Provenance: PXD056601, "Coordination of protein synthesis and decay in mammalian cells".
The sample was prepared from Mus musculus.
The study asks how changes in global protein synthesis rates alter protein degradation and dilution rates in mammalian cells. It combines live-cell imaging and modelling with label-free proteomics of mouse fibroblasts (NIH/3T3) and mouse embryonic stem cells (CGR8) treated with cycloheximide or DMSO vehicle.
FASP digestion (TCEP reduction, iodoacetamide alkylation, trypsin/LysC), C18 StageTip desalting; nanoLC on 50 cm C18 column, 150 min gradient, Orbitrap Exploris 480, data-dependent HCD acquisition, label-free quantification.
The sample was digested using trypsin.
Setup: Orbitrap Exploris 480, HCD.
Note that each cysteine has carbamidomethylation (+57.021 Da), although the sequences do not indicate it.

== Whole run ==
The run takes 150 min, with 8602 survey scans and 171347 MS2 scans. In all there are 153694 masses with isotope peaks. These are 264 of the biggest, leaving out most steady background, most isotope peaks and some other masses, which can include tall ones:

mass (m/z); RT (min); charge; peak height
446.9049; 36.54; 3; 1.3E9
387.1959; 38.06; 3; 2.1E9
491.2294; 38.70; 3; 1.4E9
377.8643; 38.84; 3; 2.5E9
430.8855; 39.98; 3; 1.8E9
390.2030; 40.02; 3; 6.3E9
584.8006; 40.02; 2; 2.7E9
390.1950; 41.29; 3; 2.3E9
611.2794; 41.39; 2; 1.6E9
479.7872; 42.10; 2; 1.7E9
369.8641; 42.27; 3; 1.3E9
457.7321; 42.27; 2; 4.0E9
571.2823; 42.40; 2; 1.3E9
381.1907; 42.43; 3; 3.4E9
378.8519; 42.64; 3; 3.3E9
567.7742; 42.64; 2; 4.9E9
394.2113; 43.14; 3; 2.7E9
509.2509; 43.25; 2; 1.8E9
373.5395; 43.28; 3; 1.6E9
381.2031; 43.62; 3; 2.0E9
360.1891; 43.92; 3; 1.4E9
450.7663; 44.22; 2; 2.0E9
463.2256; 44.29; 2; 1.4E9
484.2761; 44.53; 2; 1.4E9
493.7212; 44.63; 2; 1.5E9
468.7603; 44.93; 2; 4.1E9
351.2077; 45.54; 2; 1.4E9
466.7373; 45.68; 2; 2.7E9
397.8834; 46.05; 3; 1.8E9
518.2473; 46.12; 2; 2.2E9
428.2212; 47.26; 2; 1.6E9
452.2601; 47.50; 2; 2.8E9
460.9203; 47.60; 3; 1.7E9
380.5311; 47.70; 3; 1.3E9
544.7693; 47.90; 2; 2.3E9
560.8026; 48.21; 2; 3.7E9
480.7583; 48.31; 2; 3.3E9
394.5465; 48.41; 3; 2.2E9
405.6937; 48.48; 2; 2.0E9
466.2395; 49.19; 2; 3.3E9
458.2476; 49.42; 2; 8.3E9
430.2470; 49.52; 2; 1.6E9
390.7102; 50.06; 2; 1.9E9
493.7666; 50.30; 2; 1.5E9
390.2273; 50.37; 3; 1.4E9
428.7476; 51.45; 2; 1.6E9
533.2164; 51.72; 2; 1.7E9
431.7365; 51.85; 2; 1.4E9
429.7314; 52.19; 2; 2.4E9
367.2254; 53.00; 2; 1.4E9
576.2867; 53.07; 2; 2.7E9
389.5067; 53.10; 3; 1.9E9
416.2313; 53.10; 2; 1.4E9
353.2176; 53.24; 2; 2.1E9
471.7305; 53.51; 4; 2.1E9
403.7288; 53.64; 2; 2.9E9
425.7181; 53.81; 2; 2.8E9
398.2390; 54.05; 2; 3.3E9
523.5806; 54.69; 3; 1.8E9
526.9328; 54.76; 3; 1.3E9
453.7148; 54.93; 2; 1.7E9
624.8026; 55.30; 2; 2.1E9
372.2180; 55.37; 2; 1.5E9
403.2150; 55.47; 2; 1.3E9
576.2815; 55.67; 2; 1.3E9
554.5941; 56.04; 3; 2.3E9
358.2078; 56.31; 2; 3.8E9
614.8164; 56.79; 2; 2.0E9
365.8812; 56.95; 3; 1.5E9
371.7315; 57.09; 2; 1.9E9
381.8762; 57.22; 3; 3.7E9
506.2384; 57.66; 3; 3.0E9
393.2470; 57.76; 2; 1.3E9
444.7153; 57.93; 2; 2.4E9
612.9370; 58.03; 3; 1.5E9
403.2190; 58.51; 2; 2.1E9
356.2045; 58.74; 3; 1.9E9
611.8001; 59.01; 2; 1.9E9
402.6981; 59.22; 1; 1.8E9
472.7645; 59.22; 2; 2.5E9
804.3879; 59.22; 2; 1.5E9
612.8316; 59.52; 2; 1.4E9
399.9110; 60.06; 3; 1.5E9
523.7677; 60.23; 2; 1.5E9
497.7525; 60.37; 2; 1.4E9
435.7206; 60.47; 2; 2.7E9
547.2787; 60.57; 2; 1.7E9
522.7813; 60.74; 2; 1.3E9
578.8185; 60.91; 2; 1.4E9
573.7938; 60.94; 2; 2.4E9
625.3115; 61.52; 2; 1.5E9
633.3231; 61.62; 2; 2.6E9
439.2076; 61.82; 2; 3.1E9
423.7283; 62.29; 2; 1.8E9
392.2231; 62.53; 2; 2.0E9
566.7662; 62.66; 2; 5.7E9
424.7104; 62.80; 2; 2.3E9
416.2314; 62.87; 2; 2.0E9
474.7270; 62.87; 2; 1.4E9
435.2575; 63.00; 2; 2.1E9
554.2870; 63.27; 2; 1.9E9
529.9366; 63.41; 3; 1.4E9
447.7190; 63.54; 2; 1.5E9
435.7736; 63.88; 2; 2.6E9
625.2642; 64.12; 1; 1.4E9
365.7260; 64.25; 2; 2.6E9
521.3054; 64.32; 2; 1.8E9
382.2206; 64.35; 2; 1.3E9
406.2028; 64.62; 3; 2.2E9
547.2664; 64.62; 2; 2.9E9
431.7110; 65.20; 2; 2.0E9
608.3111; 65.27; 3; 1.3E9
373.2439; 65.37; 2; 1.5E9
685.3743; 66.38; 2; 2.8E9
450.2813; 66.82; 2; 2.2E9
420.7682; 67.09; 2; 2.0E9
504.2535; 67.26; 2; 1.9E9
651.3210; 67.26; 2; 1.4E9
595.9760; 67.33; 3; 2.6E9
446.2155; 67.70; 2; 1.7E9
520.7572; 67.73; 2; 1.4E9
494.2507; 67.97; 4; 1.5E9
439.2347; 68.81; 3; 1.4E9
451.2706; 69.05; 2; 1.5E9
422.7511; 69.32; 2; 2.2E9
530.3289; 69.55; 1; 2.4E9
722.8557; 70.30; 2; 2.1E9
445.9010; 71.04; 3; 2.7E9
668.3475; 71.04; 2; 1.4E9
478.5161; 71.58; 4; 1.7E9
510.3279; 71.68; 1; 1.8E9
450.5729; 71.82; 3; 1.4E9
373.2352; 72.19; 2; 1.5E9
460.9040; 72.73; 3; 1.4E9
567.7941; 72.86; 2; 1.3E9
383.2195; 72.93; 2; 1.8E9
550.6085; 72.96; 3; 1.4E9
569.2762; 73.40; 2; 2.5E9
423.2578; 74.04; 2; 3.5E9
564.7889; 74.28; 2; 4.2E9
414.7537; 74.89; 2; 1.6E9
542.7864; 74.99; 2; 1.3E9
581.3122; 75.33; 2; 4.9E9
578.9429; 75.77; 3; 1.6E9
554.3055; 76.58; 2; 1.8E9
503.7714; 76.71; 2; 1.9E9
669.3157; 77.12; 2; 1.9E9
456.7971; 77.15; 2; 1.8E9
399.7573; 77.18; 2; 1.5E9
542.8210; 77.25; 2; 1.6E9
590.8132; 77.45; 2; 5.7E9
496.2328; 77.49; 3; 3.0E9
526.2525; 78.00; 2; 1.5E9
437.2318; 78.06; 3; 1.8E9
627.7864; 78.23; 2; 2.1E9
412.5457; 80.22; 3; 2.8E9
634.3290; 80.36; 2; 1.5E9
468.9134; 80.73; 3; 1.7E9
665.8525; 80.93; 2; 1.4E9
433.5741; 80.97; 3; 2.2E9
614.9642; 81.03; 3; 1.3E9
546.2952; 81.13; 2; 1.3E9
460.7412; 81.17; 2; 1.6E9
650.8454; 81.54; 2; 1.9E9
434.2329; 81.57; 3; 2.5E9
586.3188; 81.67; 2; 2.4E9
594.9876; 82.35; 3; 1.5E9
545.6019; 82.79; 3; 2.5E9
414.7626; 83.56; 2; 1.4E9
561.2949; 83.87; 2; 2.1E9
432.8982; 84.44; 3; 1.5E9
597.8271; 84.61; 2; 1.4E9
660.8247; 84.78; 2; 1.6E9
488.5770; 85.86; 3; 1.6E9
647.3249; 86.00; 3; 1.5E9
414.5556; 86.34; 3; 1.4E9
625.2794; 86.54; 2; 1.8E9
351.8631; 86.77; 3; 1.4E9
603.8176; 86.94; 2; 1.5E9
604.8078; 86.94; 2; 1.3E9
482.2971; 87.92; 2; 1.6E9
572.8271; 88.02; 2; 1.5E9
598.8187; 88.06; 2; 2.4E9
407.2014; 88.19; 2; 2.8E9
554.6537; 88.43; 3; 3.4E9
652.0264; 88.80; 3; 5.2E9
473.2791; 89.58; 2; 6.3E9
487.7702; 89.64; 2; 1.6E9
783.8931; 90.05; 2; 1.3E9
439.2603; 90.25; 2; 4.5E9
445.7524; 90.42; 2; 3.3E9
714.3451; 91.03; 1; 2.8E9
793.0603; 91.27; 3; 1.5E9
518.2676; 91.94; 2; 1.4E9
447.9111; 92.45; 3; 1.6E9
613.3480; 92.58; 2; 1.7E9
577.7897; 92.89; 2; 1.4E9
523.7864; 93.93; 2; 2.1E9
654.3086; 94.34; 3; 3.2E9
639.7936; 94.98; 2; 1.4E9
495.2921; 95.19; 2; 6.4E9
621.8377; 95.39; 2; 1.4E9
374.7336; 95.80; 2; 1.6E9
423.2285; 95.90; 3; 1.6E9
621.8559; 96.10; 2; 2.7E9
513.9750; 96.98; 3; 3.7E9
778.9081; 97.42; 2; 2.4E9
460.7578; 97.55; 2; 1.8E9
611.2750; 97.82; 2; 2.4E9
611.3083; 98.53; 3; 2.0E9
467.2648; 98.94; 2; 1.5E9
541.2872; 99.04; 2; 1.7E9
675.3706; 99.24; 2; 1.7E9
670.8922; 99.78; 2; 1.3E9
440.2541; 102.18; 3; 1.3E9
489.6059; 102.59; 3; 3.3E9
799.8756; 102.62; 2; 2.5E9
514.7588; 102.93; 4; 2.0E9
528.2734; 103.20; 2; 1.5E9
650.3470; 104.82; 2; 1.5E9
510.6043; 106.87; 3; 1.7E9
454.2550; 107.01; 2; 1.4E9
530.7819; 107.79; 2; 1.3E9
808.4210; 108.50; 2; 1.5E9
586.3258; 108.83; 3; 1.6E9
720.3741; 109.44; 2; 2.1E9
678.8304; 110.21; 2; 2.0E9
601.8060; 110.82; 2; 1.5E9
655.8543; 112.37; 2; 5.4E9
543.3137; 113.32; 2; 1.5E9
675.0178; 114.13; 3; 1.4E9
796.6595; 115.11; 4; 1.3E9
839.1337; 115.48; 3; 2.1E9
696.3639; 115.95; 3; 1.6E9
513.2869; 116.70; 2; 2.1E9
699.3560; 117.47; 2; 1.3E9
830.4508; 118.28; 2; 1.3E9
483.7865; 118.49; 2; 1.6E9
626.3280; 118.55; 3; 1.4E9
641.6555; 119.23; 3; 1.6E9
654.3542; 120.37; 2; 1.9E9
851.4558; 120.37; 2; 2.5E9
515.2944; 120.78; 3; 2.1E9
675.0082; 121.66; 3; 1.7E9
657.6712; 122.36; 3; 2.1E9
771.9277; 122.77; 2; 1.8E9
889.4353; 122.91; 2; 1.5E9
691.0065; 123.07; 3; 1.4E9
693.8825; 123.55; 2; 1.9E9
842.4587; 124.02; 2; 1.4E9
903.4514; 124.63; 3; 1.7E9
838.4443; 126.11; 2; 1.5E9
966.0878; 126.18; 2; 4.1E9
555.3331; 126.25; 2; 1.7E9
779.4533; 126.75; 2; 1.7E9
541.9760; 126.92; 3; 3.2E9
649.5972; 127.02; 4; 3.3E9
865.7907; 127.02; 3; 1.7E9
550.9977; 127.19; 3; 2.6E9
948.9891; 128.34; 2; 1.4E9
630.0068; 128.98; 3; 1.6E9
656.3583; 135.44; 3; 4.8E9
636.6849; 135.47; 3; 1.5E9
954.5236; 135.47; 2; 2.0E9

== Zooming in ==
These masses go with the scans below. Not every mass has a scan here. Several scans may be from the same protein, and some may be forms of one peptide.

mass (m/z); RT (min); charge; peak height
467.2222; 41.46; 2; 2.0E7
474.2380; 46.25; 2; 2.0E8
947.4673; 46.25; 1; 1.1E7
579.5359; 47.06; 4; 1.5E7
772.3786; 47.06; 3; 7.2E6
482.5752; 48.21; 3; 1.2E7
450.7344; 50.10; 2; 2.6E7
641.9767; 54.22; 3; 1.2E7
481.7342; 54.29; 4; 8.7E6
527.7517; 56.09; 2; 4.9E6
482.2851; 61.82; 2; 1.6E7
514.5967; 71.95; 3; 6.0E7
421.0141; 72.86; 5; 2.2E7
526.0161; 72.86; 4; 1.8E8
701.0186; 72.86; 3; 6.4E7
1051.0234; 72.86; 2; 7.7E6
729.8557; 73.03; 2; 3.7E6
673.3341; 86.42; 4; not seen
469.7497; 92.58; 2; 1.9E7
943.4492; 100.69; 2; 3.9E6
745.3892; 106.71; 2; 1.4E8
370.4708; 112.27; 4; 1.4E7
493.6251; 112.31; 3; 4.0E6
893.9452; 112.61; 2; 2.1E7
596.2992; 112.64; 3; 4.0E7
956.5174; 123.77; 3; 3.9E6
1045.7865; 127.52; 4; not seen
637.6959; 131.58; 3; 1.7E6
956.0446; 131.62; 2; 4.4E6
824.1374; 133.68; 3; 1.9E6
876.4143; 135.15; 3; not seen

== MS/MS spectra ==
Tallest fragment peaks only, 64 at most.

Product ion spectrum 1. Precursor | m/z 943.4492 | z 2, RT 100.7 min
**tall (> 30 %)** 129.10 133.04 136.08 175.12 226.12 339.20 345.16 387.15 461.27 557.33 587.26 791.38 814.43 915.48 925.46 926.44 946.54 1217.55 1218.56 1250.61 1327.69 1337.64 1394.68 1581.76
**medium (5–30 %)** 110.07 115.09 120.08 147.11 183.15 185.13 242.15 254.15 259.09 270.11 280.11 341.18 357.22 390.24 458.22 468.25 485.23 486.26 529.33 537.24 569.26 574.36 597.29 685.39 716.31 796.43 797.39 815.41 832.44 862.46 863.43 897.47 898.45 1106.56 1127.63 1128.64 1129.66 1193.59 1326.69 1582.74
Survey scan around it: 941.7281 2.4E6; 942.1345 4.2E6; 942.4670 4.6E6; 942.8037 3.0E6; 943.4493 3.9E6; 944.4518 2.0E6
Plausible peptides:
1. IACFGSGSCPQFLAAATK [99%]
Fragment ions: 147.11 y1 +K, 390.24 y4 +AAT, 461.27 y5 +A, 574.36 y6 +L, 946.54 y9 +PQF, 1106.56 y10 +C, 1193.59 y11 +S, 597.29 y11++, 1250.61 y12 +G, 1337.64 y13 +S, 1394.68 y14 +G, 185.13 b2 +IA, 345.16 b3 +C, 129.10 y1-H2O, 557.33 y6-NH3, 120.08 imm F, 133.04 imm C(cam)

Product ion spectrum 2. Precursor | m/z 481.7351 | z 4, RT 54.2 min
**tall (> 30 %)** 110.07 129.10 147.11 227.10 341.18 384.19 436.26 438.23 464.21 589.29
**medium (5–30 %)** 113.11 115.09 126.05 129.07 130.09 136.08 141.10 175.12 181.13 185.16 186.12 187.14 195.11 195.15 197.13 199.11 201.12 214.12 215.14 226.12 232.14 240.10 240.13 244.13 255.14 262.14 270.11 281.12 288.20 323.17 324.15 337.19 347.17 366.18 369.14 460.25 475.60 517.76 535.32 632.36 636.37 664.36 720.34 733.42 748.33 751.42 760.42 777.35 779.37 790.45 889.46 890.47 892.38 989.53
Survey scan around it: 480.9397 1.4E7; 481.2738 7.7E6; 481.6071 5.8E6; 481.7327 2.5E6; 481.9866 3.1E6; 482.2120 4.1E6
Plausible peptides:
1. DSKSEETLDEGPPKYTK [90%]
Fragment ions: 147.11 y1 +K, 636.37 y5, 733.42 y6 +P, 790.45 y7 +G, 460.25 y8++ +E, 517.76 y9++ +D, 129.10 y1-H2O, 130.09 y1-NH3, 136.08 imm Y

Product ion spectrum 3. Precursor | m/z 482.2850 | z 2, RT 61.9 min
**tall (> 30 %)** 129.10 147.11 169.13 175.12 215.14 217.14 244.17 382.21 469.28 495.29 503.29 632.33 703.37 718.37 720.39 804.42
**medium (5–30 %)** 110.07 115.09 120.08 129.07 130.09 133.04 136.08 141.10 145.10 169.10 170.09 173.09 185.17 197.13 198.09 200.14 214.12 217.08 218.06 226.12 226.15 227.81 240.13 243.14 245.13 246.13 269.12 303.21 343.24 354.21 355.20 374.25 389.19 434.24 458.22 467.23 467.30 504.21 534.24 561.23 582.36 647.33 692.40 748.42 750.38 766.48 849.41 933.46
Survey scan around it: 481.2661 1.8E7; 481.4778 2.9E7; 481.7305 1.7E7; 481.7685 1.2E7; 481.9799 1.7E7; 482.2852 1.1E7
Plausible peptides:
1. APTKPPAGPK [75%]
Fragment ions: 147.11 y1 +K, 244.17 y2 +P, 469.28 y5 +PAG, 169.10 b2 +AP, 495.29 b5 +TKP, 129.10 y1-H2O, 130.09 y1-NH3, 226.15 y2-H2O, 354.21 y4-H2O, 355.20 y4-NH3, 703.37 b8-NH3, 141.10 a2, 467.30 a5, 226.12 int. PAG
Probably mixed in: KMEDGVGCLETAEEAKR (4+, m/z 481.48): 175.12 y1, 389.19 b3, 503.29 y4, 504.21 b4, 561.23 b5, 632.33 y5, 804.42 y7, 933.46 y8

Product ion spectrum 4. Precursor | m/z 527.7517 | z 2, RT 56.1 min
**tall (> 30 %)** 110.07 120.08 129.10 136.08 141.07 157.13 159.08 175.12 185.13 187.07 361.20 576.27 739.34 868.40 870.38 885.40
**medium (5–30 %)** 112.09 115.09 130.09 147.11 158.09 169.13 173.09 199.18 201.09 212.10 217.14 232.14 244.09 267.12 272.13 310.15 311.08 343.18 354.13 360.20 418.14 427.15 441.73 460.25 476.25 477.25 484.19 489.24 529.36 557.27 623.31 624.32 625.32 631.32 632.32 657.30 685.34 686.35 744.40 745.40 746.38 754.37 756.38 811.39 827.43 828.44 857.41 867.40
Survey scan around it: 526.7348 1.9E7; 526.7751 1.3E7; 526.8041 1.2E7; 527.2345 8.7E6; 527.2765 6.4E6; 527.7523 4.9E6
Plausible peptides:
1. ALMYSEANR [99%]
Fragment ions: 175.12 y1 +R, 360.20 y3 +AN, 489.24 y4 +E, 576.27 y5 +S, 739.34 y6 +Y, 870.38 y7 +M, 185.13 b2 +AL, 158.09 y1-NH3, 272.13 y2-NH3, 157.13 a2, 112.09 imm R-NH3, 136.08 imm Y

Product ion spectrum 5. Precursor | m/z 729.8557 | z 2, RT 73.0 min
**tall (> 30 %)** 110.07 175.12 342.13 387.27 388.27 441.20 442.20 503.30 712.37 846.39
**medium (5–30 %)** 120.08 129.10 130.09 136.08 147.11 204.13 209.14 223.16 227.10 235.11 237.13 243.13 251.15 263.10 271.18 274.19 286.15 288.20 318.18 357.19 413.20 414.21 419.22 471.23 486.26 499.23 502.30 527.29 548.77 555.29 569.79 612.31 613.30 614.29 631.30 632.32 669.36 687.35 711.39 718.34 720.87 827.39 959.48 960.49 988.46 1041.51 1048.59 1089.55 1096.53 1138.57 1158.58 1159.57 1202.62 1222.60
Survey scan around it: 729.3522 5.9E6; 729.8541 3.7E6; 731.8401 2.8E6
Plausible peptides:
1. DFVHLGASPDTNGK with an M+1 precursor [99%]
Fragment ions: 147.11 y1 +K, 204.13 y2 +G, 318.18 y3 +N, 419.22 y4 +T, 631.30 y6 +PD, 718.34 y7 +S, 846.39 y9 +GA, 959.48 y10 +L, 1096.53 y11 +H, 548.77 y11++, 263.10 b2 +DF, 499.23 b4 +VH, 612.31 b5 +L, 414.21 b8++ +GAS, 129.10 y1-H2O, 130.09 y1-NH3, 471.23 y10-H2O++, 235.11 a2, 110.07 imm H, 120.08 imm F

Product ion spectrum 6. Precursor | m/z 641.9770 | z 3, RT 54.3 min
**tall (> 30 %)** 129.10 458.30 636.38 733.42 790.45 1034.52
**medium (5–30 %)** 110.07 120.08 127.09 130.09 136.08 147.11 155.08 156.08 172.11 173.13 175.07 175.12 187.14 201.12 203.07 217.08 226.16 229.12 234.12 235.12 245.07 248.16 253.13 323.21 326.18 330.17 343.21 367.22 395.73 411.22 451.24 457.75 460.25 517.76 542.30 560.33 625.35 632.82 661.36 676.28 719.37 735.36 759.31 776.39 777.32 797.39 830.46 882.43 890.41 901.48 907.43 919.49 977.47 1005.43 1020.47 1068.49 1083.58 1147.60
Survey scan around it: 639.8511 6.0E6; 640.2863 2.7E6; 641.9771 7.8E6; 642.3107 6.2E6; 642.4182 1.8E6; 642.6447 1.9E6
The same neutral mass as scan 2, at another charge and at about the same time. Recurring here: scan 2's y1, y5, y6, y7, y8++ and y9++.
Plausible peptides:
1. DSKSEETLDEGPPKYTK [99%]
Fragment ions: 147.11 y1 +K, 248.16 y2 +T, 411.22 y3 +Y, 636.38 y5 +PK, 733.42 y6 +P, 367.22 y6++, 790.45 y7 +G, 395.73 y7++, 919.49 y8 +E, 460.25 y8++, 1034.52 y9 +D, 517.76 y9++, 1147.60 y10 +L, 797.39 y14++, 203.07 b2 +DS, 676.28 b6, 777.32 b7 +T, 890.41 b8 +L, 1005.43 b9 +D, 129.10 y1-H2O, 130.09 y1-NH3, 901.48 y8-H2O, 451.24 y8-H2O++, 759.31 b7-H2O, 175.07 a2, 127.09 int. GP-CO, 155.08 int. GP, 201.12 int. LD-CO, 217.08 int. SE, 226.16 int. PK, 229.12 int. LD, 245.07 int. DE, 323.21 int. PPK, 136.08 imm Y
Probably mixed in: TLDAFSSEKER (2+, m/z 641.82): 175.12 y1, 330.17 b3, 735.36 y6, 882.43 y7, 1068.49 y9

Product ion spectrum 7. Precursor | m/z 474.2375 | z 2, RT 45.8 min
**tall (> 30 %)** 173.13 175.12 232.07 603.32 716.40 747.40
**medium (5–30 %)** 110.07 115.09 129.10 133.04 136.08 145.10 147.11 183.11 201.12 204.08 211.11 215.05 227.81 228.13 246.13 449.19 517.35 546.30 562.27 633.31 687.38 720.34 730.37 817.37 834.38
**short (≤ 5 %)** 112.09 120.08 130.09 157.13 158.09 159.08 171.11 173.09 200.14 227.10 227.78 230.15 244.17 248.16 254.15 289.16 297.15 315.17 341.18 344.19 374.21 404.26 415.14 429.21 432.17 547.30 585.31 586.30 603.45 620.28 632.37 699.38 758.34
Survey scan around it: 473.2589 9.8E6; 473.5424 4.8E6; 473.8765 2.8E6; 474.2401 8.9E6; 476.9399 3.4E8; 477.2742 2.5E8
Plausible peptides:
1. LNSALCNR [99%]
Fragment ions: 175.12 y1 +R, 289.16 y2 +N, 449.19 y3 +C, 562.27 y4 +L, 633.31 y5 +A, 720.34 y6 +S, 834.38 y7 +N, 228.13 b2 +LN, 315.17 b3 +S, 158.09 y1-NH3, 432.17 y3-NH3, 817.37 y7-NH3, 211.11 b2-NH3, 297.15 b3-H2O, 200.14 a2, 112.09 imm R-NH3, 133.04 imm C(cam)

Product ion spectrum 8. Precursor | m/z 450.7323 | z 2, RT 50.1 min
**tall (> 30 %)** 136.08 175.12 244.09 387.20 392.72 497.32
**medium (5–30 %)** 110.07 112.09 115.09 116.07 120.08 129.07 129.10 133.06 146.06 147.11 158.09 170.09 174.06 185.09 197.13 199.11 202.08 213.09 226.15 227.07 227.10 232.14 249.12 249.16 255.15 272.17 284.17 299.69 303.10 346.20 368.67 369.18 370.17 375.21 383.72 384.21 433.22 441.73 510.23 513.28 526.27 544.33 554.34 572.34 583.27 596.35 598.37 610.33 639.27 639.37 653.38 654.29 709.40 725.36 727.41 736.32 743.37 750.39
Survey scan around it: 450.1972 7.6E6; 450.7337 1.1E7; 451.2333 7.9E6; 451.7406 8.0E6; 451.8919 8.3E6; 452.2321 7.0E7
Plausible peptides:
1. [Acetyl]-METPKPR [99%]
Fragment ions: 175.12 y1 +R, 272.17 y2 +P, 497.32 y4 +PK, 249.16 y4++, 598.37 y5 +T, 299.69 y5++, 727.41 y6 +E, 174.06 b1 +[Acetyl]-M, 303.10 b2 +E, 158.09 y1-NH3, 255.15 y2-NH3, 709.40 y6-H2O, 146.06 a1, 441.73 parent-H2O++, 112.09 imm R-NH3

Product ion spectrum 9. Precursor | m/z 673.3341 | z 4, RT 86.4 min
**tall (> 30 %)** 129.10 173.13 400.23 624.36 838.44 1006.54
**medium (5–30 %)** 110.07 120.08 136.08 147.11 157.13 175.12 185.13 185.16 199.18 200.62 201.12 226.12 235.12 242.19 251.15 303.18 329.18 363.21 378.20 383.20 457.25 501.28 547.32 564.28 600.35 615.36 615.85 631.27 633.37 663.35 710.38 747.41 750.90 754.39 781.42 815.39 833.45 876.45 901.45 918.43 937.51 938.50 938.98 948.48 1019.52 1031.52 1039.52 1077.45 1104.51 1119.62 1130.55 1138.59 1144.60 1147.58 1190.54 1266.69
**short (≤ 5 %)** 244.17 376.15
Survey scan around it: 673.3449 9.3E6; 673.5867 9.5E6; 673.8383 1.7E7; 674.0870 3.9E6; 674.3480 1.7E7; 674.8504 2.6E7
Plausible peptides:
1. LAADNSKDPYDPHKVYEFVTPGAR [99%]
Fragment ions: 175.12 y1 +R, 303.18 y3 +GA, 400.23 y4 +P, 200.62 y4++, 501.28 y5 +T, 251.15 y5++, 600.35 y6 +V, 747.41 y7 +F, 876.45 y8 +E, 1039.52 y9 +Y, 1138.59 y10 +V, 1266.69 y11 +K, 750.90 y13++ +PH, 185.13 b2 +LA, 815.39 b8, 1190.54 b11 +PYD, 383.20 y4-NH3, 157.13 a2, 226.12 int. PGA, 363.21 int. PHK, 376.15 int. DPY, 754.39 int. PHKVYE, 110.07 imm H, 120.08 imm F, 136.08 imm Y

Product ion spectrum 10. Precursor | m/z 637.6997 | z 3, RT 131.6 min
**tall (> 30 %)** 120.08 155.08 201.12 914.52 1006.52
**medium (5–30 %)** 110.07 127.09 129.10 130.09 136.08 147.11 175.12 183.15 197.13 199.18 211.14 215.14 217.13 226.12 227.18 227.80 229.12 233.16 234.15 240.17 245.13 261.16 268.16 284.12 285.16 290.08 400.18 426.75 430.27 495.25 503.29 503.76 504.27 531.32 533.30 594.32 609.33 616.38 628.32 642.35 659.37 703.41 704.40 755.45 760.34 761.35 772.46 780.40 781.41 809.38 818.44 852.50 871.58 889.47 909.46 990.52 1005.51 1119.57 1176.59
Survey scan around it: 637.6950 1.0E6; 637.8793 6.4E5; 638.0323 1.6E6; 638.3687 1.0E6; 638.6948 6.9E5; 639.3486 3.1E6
Plausible peptides:
1. DLNGILLLDTALQTPVSK [90%]
Fragment ions: 147.11 y1 +K, 234.15 y2 +S, 430.27 y4 +PV, 531.32 y5 +T, 659.37 y6 +Q, 772.46 y7 +L, 229.12 b2 +DL, 400.18 b4 +NG, 129.10 y1-H2O, 130.09 y1-NH3, 642.35 y6-NH3, 495.25 b5-H2O, 609.33 b6-NH3, 201.12 a2

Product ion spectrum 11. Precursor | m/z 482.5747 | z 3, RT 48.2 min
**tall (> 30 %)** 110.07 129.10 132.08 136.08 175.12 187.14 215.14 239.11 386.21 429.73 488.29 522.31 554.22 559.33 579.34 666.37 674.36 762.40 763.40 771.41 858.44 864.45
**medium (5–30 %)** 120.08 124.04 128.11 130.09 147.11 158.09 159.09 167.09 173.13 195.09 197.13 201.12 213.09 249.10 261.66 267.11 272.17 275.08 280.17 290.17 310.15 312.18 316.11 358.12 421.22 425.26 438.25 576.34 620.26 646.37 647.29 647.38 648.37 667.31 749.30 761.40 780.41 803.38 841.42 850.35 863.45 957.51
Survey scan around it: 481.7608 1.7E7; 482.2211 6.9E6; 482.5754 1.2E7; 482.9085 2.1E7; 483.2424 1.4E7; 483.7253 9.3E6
Plausible peptides:
1. NCTIVSPDAGGAKR [99%]
Fragment ions: 175.12 y1 +R, 488.29 y5, 559.33 y6 +A, 280.17 y6++, 674.36 y7 +D, 771.41 y8 +P, 386.21 y8++, 858.44 y9 +S, 429.73 y9++, 957.51 y10 +V, 275.08 b2 +NC, 158.09 y1-NH3, 841.42 y9-NH3, 358.12 b3-H2O

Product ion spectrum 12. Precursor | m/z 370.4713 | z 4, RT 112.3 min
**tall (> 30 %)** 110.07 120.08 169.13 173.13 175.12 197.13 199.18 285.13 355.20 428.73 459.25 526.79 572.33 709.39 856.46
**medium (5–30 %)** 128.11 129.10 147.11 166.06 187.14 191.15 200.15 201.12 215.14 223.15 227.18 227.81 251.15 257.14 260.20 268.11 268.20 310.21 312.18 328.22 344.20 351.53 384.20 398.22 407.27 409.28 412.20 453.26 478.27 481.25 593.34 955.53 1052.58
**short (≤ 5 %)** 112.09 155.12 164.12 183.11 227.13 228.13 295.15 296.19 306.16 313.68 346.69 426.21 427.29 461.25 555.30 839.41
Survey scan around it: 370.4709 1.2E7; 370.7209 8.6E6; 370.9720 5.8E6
Plausible peptides:
1. IITVPVFHLFHR [99%]
Fragment ions: 175.12 y1 +R, 312.18 y2 +H, 459.25 y3 +F, 572.33 y4 +L, 709.39 y5 +H, 355.20 y5++, 856.46 y6 +F, 428.73 y6++, 955.53 y7 +V, 478.27 y7++, 1052.58 y8 +P, 526.79 y8++, 351.53 y8+++, 227.18 b2 +II, 328.22 b3 +T, 427.29 b4 +V, 295.15 y2-NH3, 555.30 y4-NH3, 310.21 b3-H2O, 409.28 b4-H2O, 199.18 a2, 169.13 int. VP-CO, 173.13 int. TV-CO, 183.11 int. TV-H2O, 187.14 int. IT-CO, 197.13 int. VP, 201.12 int. TV, 215.14 int. IT, 223.15 int. HL-CO, 251.15 int. HL, 257.14 int. FH-CO, 285.13 int. FH, 344.20 int. PVF, 384.20 int. VFH, 398.22 int. FHL, 481.25 int. PVFH, 110.07 imm H, 112.09 imm R-NH3, 120.08 imm F

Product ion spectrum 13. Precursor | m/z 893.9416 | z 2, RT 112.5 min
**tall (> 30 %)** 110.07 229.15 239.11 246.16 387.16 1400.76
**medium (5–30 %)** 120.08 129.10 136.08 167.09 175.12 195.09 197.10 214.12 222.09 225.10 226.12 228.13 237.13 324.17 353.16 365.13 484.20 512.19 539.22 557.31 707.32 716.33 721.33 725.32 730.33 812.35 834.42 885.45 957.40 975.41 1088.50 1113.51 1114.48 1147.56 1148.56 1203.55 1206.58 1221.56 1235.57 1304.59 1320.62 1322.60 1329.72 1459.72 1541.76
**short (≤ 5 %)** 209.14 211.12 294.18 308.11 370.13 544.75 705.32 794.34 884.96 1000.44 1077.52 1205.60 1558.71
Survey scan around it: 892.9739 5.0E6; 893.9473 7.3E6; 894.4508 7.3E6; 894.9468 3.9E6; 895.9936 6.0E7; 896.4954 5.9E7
Plausible peptides:
1. THNGESVSYLFSHVPL [99%]
Fragment ions: 229.15 y2 +PL, 239.11 b2 +TH, 353.16 b3 +N, 539.22 b5 +GE, 725.32 b7 +SV, 812.35 b8 +S, 975.41 b9 +Y, 1088.50 b10 +L, 544.75 b10++, 1235.57 b11 +F, 1322.60 b12 +S, 730.33 b13++ +H, 1558.71 b14 +V, 834.42 y15-H2O++, 794.34 b8-H2O, 957.40 b9-H2O, 1304.59 b12-H2O, 721.33 b13-H2O++, 211.12 a2, 197.10 int. SH-CO, 209.14 int. HV-CO, 225.10 int. SH, 237.13 int. HV, 324.17 int. SHV, 110.07 imm H, 120.08 imm F, 136.08 imm Y

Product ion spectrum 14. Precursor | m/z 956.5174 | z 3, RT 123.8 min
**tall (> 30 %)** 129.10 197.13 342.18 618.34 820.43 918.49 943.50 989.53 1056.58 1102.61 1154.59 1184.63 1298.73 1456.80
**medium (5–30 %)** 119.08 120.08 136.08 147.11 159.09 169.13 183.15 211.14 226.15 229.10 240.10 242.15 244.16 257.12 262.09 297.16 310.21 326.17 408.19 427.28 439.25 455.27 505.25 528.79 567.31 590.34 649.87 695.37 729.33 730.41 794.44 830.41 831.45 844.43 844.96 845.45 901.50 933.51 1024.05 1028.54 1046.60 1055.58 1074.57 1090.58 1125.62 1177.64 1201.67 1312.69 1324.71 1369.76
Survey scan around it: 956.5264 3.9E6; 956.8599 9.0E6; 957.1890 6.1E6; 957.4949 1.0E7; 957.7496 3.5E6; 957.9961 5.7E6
Plausible peptides:
1. LPMLYPEVIQQVSAPVIASTTQEKPK [85%]
2. PLMLYPEVIQQVSAPVIASTTQEKPK [5%]
Fragment ions, assuming the first: 147.11 y1 +K, 244.16 y2 +P, 730.41 y6, 918.49 y8 +ST, 989.53 y9 +A, 1102.61 y10 +I, 1201.67 y11 +V, 1298.73 y12 +P, 649.87 y12++, 1369.76 y13 +A, 1456.80 y14 +S, 1125.62 y21++, 211.14 b2 +LP, 342.18 b3 +M, 455.27 b4 +L, 618.34 b5 +Y, 844.43 b7 +PE, 943.50 b8 +V, 1056.58 b9 +I, 1312.69 b11 +QQ, 129.10 y1-H2O, 226.15 y2-H2O, 242.15 y4-H2O++, 183.15 a2, 427.28 a4, 590.34 a5, 169.13 int. PV-CO, 197.13 int. PV, 229.10 int. PM, 257.12 int. QQ, 310.21 int. PVI, 326.17 int. PEV, 439.25 int. PEVI, 505.25 int. PMLY, 567.31 int. PEVIQ, 695.37 int. PEVIQQ, 136.08 imm Y
Probably mixed in: LAM[Oxidation]QEFMILPVGASSFR (2+, m/z 956.99): 820.43 y8, 933.51 y9, 1046.60 y10, 1177.64 y11, 1324.71 y12

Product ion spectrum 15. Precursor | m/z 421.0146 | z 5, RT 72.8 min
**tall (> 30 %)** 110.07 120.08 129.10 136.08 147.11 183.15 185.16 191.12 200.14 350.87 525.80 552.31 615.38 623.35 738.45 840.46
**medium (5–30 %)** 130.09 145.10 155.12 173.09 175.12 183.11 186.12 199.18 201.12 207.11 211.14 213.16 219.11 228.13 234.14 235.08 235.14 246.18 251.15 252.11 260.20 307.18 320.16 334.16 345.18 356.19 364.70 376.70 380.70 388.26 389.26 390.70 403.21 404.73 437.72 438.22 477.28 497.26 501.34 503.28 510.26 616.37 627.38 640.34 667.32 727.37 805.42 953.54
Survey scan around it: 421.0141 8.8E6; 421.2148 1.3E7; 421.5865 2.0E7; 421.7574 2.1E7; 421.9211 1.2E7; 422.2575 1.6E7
Plausible peptides:
1. TANKDHLVNAYNHLFESK [99%]
Fragment ions: 147.11 y1 +K, 234.14 y2 +S, 510.26 y4 +FE, 380.70 y6++ +HL, 437.72 y7++ +N, 173.09 b2 +TA, 667.32 b6, 334.16 b6++, 390.70 b7++ +L, 497.26 b9++ +VN, 129.10 y1-H2O, 130.09 y1-NH3, 345.18 y3-H2O, 145.10 a2, 110.07 imm H, 120.08 imm F, 136.08 imm Y

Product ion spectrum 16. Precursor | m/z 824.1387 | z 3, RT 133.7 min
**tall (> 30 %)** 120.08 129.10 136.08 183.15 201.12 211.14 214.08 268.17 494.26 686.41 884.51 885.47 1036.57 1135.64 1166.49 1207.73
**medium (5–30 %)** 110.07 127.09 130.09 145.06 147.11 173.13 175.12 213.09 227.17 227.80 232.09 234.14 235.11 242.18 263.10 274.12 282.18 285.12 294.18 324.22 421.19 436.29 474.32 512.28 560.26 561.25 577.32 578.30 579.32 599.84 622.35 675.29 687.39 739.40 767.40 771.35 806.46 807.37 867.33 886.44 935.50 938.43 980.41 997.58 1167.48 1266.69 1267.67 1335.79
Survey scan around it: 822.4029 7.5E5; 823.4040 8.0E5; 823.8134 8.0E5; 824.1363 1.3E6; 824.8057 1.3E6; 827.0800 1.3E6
Plausible peptides:
1. SGSAFCLVSILKPLLPTPDLTLK [90%]
Fragment ions: 147.11 y1 +K, 474.32 y4 +LTL, 686.41 y6 +PD, 884.51 y8 +PT, 997.58 y9 +L, 1207.73 y11 +PL, 145.06 b2 +SG, 232.09 b3 +S, 129.10 y1-H2O, 130.09 y1-NH3, 242.18 y2-H2O, 214.08 b3-H2O, 285.12 b4-H2O, 324.22 int. PLL, 421.19 int. FCL, 120.08 imm F

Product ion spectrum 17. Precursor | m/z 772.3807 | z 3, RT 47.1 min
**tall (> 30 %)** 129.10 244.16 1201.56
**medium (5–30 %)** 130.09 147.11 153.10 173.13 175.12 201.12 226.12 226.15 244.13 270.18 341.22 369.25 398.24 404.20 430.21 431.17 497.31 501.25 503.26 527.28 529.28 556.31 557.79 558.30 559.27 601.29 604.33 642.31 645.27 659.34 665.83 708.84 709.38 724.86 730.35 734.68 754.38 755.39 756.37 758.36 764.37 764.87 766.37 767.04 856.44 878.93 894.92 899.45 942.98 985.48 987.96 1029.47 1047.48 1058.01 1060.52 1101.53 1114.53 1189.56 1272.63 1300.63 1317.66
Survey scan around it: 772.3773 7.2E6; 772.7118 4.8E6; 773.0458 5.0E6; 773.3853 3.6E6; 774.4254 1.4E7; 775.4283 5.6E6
Plausible peptides:
1. LSDDKPKDSKSEETLDEGPPK [99%]
Fragment ions: 147.11 y1 +K, 244.16 y2 +P, 341.22 y3 +P, 398.24 y4 +G, 527.28 y5 +E, 642.31 y6 +D, 755.39 y7 +L, 856.44 y8 +T, 985.48 y9 +E, 1114.53 y10 +E, 1201.56 y11 +S, 601.29 y11++, 708.84 y13++ +SK, 878.93 y16++ +PKD, 942.98 y17++ +K, 1058.01 y19++ +DD, 1101.53 y20++ +S, 734.68 y20+++, 201.12 b2 +LS, 431.17 b4 +DD, 559.27 b5 +K, 899.45 b8 +PKD, 557.79 b10++ +SK, 665.83 b12++ +SE, 730.35 b13++ +E, 894.92 b16++ +TLD, 987.96 b18++ +EG, 129.10 y1-H2O, 130.09 y1-NH3, 226.15 y2-H2O, 173.13 a2, 244.13 int. DK, 556.31 int. PKDSK

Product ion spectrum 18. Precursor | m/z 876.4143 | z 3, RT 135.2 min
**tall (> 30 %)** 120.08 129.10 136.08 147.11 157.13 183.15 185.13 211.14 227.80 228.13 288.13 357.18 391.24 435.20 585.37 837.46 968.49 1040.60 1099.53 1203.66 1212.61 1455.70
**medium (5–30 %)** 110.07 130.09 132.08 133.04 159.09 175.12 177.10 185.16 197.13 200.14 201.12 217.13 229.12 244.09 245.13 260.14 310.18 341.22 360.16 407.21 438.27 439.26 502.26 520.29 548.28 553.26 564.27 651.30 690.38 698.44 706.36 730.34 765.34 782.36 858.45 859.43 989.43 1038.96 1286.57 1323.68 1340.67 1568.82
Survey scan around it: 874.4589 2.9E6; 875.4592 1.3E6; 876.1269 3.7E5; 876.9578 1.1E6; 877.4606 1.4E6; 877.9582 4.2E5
Plausible peptides:
1. YGLYSSPFDPVLFDLEMSGSSWK with an M+2 precursor [45%]
2. LSPRDTYSDRSGSSSPDSEITELK [10%]
Fragment ions, assuming the first: 147.11 y1 +K, 564.27 y5, 651.30 y6 +S, 782.36 y7 +M, 1286.57 y11, 129.10 y1-H2O, 130.09 y1-NH3, 245.13 y4-H2O++, 120.08 imm F, 136.08 imm Y, 159.09 imm W

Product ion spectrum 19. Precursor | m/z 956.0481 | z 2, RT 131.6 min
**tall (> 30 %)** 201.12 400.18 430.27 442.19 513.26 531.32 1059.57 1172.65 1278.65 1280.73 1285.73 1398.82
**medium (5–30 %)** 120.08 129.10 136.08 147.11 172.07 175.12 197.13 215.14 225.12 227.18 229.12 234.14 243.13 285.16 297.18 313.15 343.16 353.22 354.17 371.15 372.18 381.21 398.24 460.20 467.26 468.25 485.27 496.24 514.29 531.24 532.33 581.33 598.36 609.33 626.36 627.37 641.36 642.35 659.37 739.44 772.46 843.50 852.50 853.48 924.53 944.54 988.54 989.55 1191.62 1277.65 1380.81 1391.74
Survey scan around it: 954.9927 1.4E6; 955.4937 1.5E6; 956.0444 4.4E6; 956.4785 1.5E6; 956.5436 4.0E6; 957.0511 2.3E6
The same neutral mass as scan 10, in a different charge state and at about the same time. The peaks in common include scan 10's b2, b4, y1, y2, y4, y5, y6 and y7.
Plausible peptides:
1. DLNGILLLDTALQTPVSK [90%]
Fragment ions: 147.11 y1 +K, 234.14 y2 +S, 430.27 y4 +PV, 531.32 y5 +T, 659.37 y6 +Q, 772.46 y7 +L, 843.50 y8 +A, 944.54 y9 +T, 1059.57 y10 +D, 1172.65 y11 +L, 1285.73 y12 +L, 1398.82 y13 +L, 229.12 b2 +DL, 400.18 b4 +NG, 513.26 b5 +I, 626.36 b6 +L, 129.10 y1-H2O, 514.29 y5-NH3, 641.36 y6-H2O, 642.35 y6-NH3, 1380.81 y13-H2O, 496.24 b5-NH3, 609.33 b6-NH3, 201.12 a2, 485.27 a5, 172.07 int. NG, 197.13 int. PV, 227.18 int. IL, 285.16 int. LNG, 398.24 int. LNGI

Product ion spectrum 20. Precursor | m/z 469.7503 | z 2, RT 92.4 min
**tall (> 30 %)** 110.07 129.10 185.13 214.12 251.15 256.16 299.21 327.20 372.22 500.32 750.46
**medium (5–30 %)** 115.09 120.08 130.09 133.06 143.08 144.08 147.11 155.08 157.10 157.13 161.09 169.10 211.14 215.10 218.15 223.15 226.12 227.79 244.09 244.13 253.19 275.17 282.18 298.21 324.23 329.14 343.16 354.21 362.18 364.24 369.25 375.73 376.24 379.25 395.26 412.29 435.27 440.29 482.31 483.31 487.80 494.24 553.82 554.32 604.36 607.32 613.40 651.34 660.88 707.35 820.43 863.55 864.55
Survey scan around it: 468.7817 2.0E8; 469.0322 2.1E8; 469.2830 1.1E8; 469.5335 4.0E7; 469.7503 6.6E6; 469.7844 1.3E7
Plausible peptides: no reliable match
Seems to contain ions of: LAAAILGGVDQIHIKPGAK (4+, m/z 468.78): 147.11 y1, 185.13 b2, 218.15 y2, 256.16 b3, 275.17 y3, 327.20 b4, 372.22 y4, 440.29 b5, 500.32 y5, 613.40 y6, 750.46 y7, 863.55 y8

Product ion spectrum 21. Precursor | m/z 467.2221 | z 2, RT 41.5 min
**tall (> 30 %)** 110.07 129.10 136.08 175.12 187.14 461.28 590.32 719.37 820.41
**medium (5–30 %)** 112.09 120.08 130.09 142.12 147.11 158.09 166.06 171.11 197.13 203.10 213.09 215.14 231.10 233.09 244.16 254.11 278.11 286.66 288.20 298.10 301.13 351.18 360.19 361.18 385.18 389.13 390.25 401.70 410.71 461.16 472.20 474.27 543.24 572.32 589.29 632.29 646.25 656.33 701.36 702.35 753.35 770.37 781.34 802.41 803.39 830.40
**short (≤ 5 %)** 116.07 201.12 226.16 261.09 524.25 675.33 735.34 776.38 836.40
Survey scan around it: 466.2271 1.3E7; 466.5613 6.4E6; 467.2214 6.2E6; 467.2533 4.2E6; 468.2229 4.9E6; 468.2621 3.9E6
Plausible peptides:
1. YNLACHR [99%]
Fragment ions: 175.12 y1 +R, 543.24 y4 +ACH, 656.33 y5 +L, 770.37 y6 +N, 278.11 b2 +YN, 158.09 y1-NH3, 753.35 y6-NH3, 261.09 b2-NH3, 110.07 imm H, 112.09 imm R-NH3, 136.08 imm Y

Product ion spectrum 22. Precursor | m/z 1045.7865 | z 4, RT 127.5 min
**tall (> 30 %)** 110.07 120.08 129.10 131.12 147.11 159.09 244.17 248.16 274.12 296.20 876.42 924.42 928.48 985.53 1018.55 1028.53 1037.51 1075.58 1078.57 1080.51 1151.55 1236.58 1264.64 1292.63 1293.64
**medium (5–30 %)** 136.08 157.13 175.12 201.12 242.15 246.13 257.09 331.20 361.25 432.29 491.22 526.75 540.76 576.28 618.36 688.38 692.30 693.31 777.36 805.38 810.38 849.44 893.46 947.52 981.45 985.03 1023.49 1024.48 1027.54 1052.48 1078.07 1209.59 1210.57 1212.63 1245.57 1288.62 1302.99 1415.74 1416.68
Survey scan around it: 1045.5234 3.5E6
Plausible peptides:
1. LCPFLEDHKEDILCGPVWLASGLDLSGHAGMLTLTSPK with an M+2 precursor [90%]
Fragment ions: 147.11 y1 +K, 244.17 y2 +P, 331.20 y3 +S, 947.52 y9, 1018.55 y10 +A, 1212.63 y12 +GH, 849.44 y17++, 928.48 y19++ +AS, 985.03 y20++ +L, 1078.07 y21++ +W, 274.12 b2 +LC, 129.10 y1-H2O, 246.13 a2, 110.07 imm H, 120.08 imm F, 159.09 imm W, 985.53 y20++ isotope, 1078.57 y21++ isotope

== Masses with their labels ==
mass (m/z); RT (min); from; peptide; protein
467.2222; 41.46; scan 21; YNLACHR; Birc6
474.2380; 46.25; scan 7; LNSALCNR; Birc6
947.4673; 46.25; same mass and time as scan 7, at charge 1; LNSALCNR; Birc6
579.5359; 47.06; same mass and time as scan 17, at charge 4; LSDDKPKDSKSEETLDEGPPK; Fkbp3
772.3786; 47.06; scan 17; LSDDKPKDSKSEETLDEGPPK; Fkbp3
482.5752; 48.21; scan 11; NCTIVSPDAGGAKR; Prps1
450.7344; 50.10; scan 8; [Acetyl]-METPKPR; Irf3
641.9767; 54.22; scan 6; DSKSEETLDEGPPKYTK; Fkbp3
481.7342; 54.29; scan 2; DSKSEETLDEGPPKYTK; Fkbp3
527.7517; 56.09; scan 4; ALMYSEANR; Birc6
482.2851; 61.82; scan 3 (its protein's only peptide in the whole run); APTKPPAGPK (uncertain); Eaf1, if the peptide is right (rests on one peptide)
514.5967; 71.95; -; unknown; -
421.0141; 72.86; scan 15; TANKDHLVNAYNHLFESK; Fkbp3
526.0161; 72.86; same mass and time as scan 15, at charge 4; TANKDHLVNAYNHLFESK; Fkbp3
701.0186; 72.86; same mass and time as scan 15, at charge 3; TANKDHLVNAYNHLFESK; Fkbp3
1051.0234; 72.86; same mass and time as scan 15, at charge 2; TANKDHLVNAYNHLFESK; Fkbp3
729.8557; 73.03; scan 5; DFVHLGASPDTNGK with an M+1 precursor; Irf3
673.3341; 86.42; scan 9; LAADNSKDPYDPHKVYEFVTPGAR; Irf3
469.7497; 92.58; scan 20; unknown; -
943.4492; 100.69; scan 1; IACFGSGSCPQFLAAATK; Birc6
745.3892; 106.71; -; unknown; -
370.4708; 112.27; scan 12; IITVPVFHLFHR; Birc6
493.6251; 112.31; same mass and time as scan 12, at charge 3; IITVPVFHLFHR; Birc6
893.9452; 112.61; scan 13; THNGESVSYLFSHVPL; Prps1 (or a close relative)
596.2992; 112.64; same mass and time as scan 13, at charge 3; THNGESVSYLFSHVPL; Prps1 (or a close relative)
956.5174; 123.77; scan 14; LPMLYPEVIQQVSAPVIASTTQEKPK; Birc6
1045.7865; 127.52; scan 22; LCPFLEDHKEDILCGPVWLASGLDLSGHAGMLTLTSPK with an M+2 precursor; Birc6
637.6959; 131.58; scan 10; DLNGILLLDTALQTPVSK; Birc6
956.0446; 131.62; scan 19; DLNGILLLDTALQTPVSK; Birc6
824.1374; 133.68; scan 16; SGSAFCLVSILKPLLPTPDLTLK; Fam117b
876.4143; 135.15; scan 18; YGLYSSPFDPVLFDLEMSGSSWK with an M+2 precursor (only a guess); Birc6, if the peptide is right

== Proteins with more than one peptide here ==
- Scans 1, 4, 7, 10, 12, 14, 19, 21 and 22: 8 peptides of Dual E2 ubiquitin-conjugating enzyme/E3 ubiquitin-protein ligase BIRC6 (Birc6, O88738). These scans cover residues 142-159, 284-292, 391-408, 775-782, 1174-1211, 1942-1948, 3983-3994 and 4111-4136 of its 4882 residues. Scan 18 may belong here too.
- Scans 2, 6, 15 and 17: 3 peptides of Peptidyl-prolyl cis-trans isomerase FKBP3 (Fkbp3, Q62446). These scans cover residues 53-70 and 90-113 of its 224 residues.
- Scans 5, 8 and 9: 3 peptides of Interferon regulatory factor 3 (Irf3, P70671). These scans cover residues 1-7 and 92-129 of its 419 residues.
- Scans 11 and 13: 2 peptides of Ribose-phosphate pyrophosphokinase 1 (Prps1, Q9D7G0). These scans cover residues 164-177 and 303-318 of its 318 residues. 1 of the peptides could also come from a close relative.